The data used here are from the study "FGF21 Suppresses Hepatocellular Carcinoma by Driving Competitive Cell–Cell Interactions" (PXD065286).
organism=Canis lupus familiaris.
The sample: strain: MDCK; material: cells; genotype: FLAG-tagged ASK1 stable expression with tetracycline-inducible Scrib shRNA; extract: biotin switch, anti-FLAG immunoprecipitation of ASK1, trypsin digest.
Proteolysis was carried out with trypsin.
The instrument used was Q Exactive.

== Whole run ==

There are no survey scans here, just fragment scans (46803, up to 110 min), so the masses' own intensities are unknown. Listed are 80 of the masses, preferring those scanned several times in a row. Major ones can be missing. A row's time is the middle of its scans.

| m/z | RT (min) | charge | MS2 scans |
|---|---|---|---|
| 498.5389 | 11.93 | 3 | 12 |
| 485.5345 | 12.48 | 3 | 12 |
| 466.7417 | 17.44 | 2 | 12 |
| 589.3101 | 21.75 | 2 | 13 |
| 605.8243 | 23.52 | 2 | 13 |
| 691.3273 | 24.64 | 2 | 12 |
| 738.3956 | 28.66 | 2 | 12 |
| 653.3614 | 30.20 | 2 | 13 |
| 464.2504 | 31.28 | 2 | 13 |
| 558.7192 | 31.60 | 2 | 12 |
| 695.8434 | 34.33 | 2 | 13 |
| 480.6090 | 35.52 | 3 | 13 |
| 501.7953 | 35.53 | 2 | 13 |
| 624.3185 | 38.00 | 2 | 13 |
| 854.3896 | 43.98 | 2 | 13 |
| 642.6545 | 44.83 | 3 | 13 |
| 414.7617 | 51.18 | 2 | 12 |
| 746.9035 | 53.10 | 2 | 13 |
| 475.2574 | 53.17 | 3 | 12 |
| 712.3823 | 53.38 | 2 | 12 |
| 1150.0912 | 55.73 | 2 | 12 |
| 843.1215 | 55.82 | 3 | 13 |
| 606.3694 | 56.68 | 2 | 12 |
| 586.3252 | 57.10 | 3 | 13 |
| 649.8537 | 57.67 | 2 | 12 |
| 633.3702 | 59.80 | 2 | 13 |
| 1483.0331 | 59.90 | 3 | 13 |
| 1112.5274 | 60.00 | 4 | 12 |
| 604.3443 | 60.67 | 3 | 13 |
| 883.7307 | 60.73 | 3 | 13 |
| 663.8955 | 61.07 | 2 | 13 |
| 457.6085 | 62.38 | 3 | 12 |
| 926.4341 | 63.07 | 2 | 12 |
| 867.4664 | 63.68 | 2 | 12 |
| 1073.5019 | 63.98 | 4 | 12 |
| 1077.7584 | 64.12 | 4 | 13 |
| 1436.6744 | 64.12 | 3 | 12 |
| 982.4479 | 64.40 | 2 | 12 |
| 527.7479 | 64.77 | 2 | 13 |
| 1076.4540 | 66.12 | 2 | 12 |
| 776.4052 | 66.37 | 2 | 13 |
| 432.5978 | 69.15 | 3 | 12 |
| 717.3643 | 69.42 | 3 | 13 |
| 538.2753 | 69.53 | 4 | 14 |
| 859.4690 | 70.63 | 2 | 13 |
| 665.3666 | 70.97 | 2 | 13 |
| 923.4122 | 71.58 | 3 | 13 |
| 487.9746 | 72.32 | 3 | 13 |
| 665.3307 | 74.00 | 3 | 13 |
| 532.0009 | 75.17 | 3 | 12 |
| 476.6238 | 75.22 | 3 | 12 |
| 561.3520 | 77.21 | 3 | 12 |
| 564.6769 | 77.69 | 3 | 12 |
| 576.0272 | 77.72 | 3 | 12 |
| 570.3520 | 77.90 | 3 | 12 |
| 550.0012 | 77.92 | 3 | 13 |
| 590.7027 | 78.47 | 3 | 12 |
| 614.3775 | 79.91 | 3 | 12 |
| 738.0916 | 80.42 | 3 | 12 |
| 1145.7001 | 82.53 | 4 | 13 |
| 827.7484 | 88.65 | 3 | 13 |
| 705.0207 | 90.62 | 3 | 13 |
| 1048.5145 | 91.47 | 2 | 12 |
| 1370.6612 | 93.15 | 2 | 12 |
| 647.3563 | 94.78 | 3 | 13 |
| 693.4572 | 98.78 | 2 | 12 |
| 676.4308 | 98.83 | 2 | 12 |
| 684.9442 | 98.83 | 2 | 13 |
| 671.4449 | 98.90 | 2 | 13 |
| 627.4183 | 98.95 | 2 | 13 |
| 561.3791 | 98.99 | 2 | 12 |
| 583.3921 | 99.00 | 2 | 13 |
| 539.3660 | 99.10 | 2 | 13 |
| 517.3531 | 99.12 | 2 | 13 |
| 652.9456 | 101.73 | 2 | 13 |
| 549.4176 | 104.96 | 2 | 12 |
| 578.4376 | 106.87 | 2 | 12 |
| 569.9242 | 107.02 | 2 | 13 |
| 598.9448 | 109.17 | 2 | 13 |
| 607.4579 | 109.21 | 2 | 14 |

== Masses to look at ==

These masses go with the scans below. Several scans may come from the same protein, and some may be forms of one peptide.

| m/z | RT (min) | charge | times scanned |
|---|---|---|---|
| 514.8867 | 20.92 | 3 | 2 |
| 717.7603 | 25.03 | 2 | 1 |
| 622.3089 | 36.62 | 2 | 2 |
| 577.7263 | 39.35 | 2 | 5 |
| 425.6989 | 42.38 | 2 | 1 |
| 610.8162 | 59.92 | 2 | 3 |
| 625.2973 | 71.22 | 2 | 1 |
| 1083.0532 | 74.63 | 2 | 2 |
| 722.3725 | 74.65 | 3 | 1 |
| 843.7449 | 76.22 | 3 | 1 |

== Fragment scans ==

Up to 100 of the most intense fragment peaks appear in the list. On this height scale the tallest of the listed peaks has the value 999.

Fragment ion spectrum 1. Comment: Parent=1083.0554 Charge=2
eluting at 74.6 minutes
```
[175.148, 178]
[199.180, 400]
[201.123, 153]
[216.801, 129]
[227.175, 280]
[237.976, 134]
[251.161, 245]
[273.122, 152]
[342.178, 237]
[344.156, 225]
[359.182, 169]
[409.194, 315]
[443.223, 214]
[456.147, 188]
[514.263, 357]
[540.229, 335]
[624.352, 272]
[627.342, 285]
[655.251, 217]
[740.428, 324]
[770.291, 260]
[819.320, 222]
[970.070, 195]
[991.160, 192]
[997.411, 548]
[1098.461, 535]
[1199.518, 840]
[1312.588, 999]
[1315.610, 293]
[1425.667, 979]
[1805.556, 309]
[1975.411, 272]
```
Matched peaks: 409.194 is y3 +C[+45.9877]LK, 540.229 is y4 +M, 655.251 is y5 +D, 770.291 is y6 +D, 997.411 is y9 +GGI, 1098.461 is y10 +T, 1199.518 is y11 +T, 1312.588 is y12 +L, 1425.667 is y13 +I, 227.175 is b2 +IL, 740.428 is b8, 199.180 is a2, 342.178 is internal GANV, 344.156 is internal TGAN
Plausible peptides:
- ILATGANVILTTGGIDDMC[+45.9877]LK	0.90

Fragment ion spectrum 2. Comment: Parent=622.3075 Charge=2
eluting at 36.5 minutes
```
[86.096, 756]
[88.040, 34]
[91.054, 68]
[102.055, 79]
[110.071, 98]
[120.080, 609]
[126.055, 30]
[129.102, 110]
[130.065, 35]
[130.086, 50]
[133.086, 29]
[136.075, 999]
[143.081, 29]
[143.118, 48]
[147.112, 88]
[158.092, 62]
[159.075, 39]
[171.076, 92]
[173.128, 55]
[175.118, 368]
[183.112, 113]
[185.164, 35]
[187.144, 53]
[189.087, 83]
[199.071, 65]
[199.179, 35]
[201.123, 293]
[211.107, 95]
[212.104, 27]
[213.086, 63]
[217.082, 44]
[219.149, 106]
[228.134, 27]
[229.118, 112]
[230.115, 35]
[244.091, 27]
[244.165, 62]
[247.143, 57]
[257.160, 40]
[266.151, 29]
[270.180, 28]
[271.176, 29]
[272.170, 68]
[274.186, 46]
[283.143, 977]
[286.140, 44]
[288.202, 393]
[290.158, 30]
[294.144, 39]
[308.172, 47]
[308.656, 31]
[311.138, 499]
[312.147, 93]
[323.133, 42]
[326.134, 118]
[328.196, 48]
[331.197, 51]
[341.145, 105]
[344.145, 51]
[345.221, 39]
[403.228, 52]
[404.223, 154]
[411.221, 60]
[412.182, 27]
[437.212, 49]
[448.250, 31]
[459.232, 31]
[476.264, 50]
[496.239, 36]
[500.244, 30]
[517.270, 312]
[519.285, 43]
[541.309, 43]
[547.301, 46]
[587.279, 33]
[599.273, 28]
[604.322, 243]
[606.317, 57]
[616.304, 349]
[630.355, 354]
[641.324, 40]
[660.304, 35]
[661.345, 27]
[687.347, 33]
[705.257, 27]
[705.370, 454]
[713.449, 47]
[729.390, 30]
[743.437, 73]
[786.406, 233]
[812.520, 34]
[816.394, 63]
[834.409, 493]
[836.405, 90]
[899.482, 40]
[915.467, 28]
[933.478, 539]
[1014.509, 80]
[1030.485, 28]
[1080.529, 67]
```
Matched peaks: 175.118 is y1 +R, 274.186 is y2 +V, 345.221 is y3 +A, 476.264 is y4 +M, 547.301 is y5 +A, 604.322 is y6 +G, 705.370 is y7 +T, 834.409 is y8 +E, 933.478 is y9 +V, 311.138 is b2 +YF, 158.092 is y1-NH3, 257.160 is y2-NH3, 328.196 is y3-NH3, 459.232 is y4-NH3, 816.394 is y8-H2O, 915.467 is y9-H2O, 283.143 is a2, 159.075 is internal TG, 201.123 is internal VE-CO, 211.107 is internal VE-H2O, 219.149 is internal FV-CO, 229.118 is internal VE, 247.143 is internal FV, 102.055 is immonium E, 120.080 is immonium F, 136.075 is immonium Y
Plausible peptides:
- YFVETGAMAVR	0.99

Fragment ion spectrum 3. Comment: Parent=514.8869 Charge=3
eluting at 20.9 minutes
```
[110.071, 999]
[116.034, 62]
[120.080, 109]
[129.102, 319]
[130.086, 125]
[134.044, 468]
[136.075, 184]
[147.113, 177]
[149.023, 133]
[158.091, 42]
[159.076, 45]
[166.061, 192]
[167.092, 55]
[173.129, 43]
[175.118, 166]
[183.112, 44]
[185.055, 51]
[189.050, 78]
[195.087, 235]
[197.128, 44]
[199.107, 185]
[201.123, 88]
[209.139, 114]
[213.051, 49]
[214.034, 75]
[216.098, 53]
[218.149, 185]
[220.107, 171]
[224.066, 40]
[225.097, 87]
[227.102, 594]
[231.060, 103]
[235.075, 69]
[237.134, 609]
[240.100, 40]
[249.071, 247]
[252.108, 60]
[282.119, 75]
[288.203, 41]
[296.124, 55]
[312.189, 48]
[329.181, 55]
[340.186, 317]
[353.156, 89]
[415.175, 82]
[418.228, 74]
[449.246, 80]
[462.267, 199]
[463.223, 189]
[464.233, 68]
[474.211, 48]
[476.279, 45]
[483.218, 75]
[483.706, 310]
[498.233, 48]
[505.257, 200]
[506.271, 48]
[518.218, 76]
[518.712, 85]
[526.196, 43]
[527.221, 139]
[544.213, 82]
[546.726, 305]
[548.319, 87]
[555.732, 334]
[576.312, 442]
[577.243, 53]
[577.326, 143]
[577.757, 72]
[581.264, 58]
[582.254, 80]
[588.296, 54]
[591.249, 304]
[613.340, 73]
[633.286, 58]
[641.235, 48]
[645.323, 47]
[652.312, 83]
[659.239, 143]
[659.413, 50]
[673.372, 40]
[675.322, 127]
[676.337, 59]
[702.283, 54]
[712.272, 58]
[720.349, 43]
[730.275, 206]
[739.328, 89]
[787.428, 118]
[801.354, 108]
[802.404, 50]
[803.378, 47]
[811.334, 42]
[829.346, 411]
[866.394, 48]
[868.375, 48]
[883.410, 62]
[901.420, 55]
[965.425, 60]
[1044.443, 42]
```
Matched peaks: 134.044 is y1 +D, 249.071 is y2 +D, 577.243 is y6, 195.087 is b2 +HG, 252.108 is b3 +G, 415.175 is b4 +Y, 544.213 is b5 +E, 659.239 is b6 +D, 730.275 is b7 +A, 829.346 is b8 +V, 483.706 is b9^2 +H, 527.221 is b10^2 +S, 555.732 is b11^2 +G, 591.249 is b12^2 +A, 116.034 is y1-H2O, 231.060 is y2-H2O, 866.394 is y9-H2O, 641.235 is b6-H2O, 712.272 is b7-H2O, 811.334 is b8-H2O, 518.218 is b10-H2O^2, 546.726 is b11-H2O^2, 167.092 is a2, 702.283 is a7, 801.354 is a8, 216.098 is internal SGA, 282.119 is internal HSG, 329.181 is internal SGAL, 353.156 is internal HSGA, 110.071 is immonium H, 136.075 is immonium Y
Plausible peptides:
- HGGYEDAVHSGALDD	0.99
Probably co-isolated: VHPEIPESM(ox)SAEAK, 3+, precursor 514.25. Ions: 147.113 is y1, 218.149 is y2, 237.134 is b2, 418.228 is y4, 505.257 is y5, 576.312 is b5, 739.328 is y7, 802.404 is b7, 965.425 is y9

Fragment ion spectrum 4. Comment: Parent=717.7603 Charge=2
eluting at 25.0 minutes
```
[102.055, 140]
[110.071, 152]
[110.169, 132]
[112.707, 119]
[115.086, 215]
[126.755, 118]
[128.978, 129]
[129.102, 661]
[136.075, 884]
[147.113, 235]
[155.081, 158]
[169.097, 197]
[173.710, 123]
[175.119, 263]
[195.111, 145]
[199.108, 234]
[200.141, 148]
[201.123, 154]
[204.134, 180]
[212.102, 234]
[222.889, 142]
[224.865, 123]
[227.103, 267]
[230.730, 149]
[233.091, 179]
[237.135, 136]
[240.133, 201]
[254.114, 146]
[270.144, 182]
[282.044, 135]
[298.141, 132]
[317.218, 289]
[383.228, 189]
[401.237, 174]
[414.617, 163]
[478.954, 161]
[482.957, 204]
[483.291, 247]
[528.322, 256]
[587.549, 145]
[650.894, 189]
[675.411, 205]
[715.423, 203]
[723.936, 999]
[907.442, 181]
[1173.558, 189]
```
Matched peaks: no assignments
Plausible peptides: not identified

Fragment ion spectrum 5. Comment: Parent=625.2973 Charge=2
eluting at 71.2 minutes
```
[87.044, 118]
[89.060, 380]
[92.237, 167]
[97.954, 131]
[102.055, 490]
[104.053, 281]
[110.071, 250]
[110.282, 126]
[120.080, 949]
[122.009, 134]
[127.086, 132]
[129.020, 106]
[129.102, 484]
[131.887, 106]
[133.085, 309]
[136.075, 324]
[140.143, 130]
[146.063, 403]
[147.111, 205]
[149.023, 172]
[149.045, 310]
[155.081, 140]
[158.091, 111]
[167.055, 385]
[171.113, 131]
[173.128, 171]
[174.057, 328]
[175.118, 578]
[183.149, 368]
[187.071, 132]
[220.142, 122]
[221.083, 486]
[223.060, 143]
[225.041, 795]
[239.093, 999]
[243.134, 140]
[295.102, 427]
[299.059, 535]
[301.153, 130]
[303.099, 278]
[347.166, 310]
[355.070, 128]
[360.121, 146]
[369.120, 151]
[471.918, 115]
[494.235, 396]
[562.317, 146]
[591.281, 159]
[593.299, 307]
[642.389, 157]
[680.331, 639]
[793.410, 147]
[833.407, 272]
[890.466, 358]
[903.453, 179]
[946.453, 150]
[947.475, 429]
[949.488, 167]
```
Matched peaks: 175.118 is y1 +R, 347.166 is y3 +GD, 494.235 is y4 +F, 593.299 is y5 +V, 680.331 is y6 +S, 793.410 is y7 +L, 890.466 is y8 +P, 174.057 is b1 +(ac)-M, 303.099 is b2 +E, 360.121 is b3 +G, 158.091 is y1-NH3, 146.063 is a1, 102.055 is immonium E, 104.053 is immonium M, 120.080 is immonium F
Plausible peptides:
- (ac)-MEGPLSVFGDR	0.99

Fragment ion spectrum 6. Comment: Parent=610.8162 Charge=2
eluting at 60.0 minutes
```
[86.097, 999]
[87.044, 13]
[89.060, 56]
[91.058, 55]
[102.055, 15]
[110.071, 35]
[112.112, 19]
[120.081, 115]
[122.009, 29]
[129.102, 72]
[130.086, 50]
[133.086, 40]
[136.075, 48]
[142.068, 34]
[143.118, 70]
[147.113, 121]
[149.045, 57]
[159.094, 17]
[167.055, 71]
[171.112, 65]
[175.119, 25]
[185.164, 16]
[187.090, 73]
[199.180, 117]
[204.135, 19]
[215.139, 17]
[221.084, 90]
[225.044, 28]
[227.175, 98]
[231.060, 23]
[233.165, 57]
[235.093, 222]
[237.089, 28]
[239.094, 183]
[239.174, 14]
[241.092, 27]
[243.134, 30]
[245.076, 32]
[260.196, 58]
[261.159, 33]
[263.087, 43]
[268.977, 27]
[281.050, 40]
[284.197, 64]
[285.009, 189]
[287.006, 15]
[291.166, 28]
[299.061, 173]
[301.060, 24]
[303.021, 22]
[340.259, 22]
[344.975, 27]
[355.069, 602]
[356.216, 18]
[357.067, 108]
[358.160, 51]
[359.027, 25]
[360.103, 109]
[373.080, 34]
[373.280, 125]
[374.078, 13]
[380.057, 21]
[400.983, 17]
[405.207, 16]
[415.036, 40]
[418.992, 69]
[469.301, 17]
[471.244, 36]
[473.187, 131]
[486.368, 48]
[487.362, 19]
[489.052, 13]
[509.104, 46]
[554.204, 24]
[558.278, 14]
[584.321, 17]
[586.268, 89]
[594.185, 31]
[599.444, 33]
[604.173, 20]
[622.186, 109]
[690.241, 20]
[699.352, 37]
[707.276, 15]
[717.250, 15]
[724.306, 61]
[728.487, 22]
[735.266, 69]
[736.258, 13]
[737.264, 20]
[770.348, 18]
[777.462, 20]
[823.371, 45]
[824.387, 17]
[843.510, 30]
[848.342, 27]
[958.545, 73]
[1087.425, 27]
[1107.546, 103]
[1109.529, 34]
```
Matched peaks: 147.113 is y1 +K, 260.196 is y2 +I, 373.280 is y3 +L, 486.368 is y4 +I, 599.444 is y5 +L, 728.487 is y6 +E, 843.510 is y7 +D, 958.545 is y8 +D, 1107.546 is y9 +C[+45.9877], 263.087 is b2 +IC[+45.9877], 622.186 is b5 +DDE, 735.266 is b6 +L, 848.342 is b7 +I, 129.102 is y1-H2O, 130.086 is y1-NH3, 245.076 is b2-H2O, 360.103 is b3-H2O, 604.173 is b5-H2O, 717.250 is b6-H2O, 235.093 is a2, 594.185 is a5, 707.276 is a6, 340.259 is internal LIL, 356.216 is internal ELI, 358.160 is internal DEL, 380.057 is internal C[+45.9877]DD, 469.301 is internal ELIL, 471.244 is internal DELI, 473.187 is internal DDEL, 86.097 is immonium L/I, 102.055 is immonium E
Plausible peptides:
- IC[+45.9877]DDELILIK	0.90

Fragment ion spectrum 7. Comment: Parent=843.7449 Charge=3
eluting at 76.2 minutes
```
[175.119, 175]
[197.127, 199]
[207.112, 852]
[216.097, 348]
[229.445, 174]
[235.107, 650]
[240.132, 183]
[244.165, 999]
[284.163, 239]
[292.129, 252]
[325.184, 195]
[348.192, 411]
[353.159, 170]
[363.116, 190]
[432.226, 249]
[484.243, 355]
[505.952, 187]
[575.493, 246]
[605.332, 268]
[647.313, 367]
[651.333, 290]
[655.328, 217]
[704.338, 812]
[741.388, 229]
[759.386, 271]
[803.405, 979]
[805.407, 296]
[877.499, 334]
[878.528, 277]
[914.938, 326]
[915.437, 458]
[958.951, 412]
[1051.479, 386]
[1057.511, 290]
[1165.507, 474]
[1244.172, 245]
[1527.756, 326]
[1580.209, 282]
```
Matched peaks: 244.165 is y2 +PK, 432.226 is y4 +GM, 647.313 is y6 +SQ, 704.338 is y7 +G, 803.405 is y8 +V, 1051.479 is y10 +C[+45.9877]V, 1165.507 is y11 +N, 216.097 is b2 +SQ, 759.386 is b7, 292.129 is internal GYA, 348.192 is internal YAL, 363.116 is internal NC[+45.9877]V
Plausible peptides:
- SQTESLLISGYALNC[+45.9877]VVGSQGMPK at M+1	0.90

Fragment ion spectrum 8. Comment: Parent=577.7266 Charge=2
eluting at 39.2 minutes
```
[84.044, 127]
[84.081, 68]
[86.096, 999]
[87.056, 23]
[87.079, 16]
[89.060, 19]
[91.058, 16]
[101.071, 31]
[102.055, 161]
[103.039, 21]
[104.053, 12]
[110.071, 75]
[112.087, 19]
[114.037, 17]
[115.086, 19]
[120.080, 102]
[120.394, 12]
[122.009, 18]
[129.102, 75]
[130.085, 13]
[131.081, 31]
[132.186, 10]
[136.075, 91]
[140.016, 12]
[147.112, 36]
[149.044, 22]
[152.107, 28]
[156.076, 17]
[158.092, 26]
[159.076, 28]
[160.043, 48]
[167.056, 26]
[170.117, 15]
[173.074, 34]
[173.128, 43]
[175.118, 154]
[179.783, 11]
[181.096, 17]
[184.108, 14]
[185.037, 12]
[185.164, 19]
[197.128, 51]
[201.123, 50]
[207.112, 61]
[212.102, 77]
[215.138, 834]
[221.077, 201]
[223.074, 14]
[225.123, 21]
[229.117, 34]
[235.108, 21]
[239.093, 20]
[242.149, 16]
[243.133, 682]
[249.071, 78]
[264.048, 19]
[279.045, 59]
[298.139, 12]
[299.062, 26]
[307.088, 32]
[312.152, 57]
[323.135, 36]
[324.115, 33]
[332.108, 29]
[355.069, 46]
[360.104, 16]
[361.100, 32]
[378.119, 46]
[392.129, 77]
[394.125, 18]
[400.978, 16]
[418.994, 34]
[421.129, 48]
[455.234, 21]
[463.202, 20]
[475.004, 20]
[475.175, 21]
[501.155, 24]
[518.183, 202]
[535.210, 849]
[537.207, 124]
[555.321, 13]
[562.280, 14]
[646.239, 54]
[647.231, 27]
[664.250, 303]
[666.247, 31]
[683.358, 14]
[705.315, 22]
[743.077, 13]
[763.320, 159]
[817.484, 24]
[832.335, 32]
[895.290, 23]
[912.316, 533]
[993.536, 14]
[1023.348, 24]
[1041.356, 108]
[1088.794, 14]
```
Matched peaks: 175.118 is y1 +R, 324.115 is y2 +C[+45.9877], 535.210 is y4 +PN, 664.250 is y5 +E, 763.320 is y6 +V, 912.316 is y7 +C[+45.9877], 1041.356 is y8 +E, 243.133 is b2 +LE, 392.129 is b3 +C[+45.9877], 158.092 is y1-NH3, 307.088 is y2-NH3, 421.129 is y3-NH3, 518.183 is y4-NH3, 646.239 is y5-H2O, 647.231 is y5-NH3, 895.290 is y7-NH3, 1023.348 is y8-H2O, 225.123 is b2-H2O, 215.138 is a2, 184.108 is internal PN-CO, 201.123 is internal VE-CO, 212.102 is internal PN, 221.077 is internal C[+45.9877]V-CO, 229.117 is internal VE, 249.071 is internal C[+45.9877]V, 264.048 is internal NC[+45.9877], 279.045 is internal EC[+45.9877], 361.100 is internal PNC[+45.9877], 84.044 is immonium E-H2O, 86.096 is immonium L/I, 87.056 is immonium N, 102.055 is immonium E, 112.087 is immonium R-NH3
Plausible peptides:
- LEC[+45.9877]VEPNC[+45.9877]R	0.90

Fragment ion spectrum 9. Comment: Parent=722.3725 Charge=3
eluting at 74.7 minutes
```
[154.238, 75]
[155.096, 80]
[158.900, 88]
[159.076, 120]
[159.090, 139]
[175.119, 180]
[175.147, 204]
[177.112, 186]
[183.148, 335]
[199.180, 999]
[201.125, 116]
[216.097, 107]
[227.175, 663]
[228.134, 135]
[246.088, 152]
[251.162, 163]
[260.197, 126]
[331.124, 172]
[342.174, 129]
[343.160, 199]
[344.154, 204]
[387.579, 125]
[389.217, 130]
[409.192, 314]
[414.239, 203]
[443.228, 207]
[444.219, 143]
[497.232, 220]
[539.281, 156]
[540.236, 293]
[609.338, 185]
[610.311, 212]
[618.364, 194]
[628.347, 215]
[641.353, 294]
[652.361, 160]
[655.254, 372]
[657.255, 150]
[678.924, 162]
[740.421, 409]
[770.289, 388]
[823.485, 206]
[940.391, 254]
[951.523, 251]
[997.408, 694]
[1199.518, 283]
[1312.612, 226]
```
The same neutral mass as scan 1, at another charge and at about the same time. The peaks in common include scan 1's b8, y3, y4, y5, y6, y9, y11 and y12.
Matched peaks: 260.197 is y2 +LK, 409.192 is y3 +C[+45.9877], 540.236 is y4 +M, 655.254 is y5 +D, 770.289 is y6 +D, 940.391 is y8 +GI, 997.408 is y9 +G, 1199.518 is y11 +TT, 1312.612 is y12 +L, 227.175 is b2 +IL, 641.353 is b7, 740.421 is b8 +V, 199.180 is a2, 159.076 is internal TG, 216.097 is internal TGG, 228.134 is internal GGI, 342.174 is internal GANV, 343.160 is internal GGID, 344.154 is internal TGAN
Plausible peptides:
- ILATGANVILTTGGIDDMC[+45.9877]LK	0.90

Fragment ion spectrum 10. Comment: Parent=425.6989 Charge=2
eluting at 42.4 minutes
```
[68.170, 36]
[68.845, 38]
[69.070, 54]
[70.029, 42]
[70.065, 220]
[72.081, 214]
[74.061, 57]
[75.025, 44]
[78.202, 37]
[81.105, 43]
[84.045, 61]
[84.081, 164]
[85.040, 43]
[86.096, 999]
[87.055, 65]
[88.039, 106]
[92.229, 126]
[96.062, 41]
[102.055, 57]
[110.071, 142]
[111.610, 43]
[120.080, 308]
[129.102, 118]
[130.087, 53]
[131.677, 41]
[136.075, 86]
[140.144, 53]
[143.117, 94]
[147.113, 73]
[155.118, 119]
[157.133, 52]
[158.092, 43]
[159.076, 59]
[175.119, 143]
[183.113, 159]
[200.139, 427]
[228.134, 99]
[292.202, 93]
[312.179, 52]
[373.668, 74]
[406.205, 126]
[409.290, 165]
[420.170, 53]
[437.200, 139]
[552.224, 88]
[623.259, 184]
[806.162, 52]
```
Matched peaks: 175.119 is y1 +R, 437.200 is y3 +C[+45.9877]L, 552.224 is y4 +D, 623.259 is y5 +A, 228.134 is b2 +NL, 158.092 is y1-NH3, 420.170 is y3-NH3, 87.055 is a1, 200.139 is a2, 86.096 is immonium L/I, 88.039 is immonium D
Plausible peptides:
- NLADC[+45.9877]LR	0.90

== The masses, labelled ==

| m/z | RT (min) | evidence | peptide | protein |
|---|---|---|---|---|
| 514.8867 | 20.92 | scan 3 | HGGYEDAVHSGALDD | TCP1 |
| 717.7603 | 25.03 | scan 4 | unknown | - |
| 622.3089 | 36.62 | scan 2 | YFVETGAMAVR | TCP1 |
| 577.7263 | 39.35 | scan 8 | LEC[+45.9877]VEPNC[+45.9877]R | Rpl36a |
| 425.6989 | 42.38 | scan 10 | NLADC[+45.9877]LR | PSMB2 |
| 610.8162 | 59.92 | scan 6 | IC[+45.9877]DDELILIK | TCP1 |
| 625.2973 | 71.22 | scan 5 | (ac)-MEGPLSVFGDR | TCP1 |
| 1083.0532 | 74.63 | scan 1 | ILATGANVILTTGGIDDMC[+45.9877]LK | TCP1 |
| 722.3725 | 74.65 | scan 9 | ILATGANVILTTGGIDDMC[+45.9877]LK | TCP1 |
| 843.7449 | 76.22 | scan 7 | SQTESLLISGYALNC[+45.9877]VVGSQGMPK at M+1 | TCP1 |

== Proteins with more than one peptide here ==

- Scans 1, 2, 3, 5, 6, 7 and 9: 6 peptides of T-complex protein 1 subunit alpha (TCP1, A0A8C0NFB2). These scans cover residues 1-11, 204-227, 278-309, 356-365 and 542-556 of its 556 residues.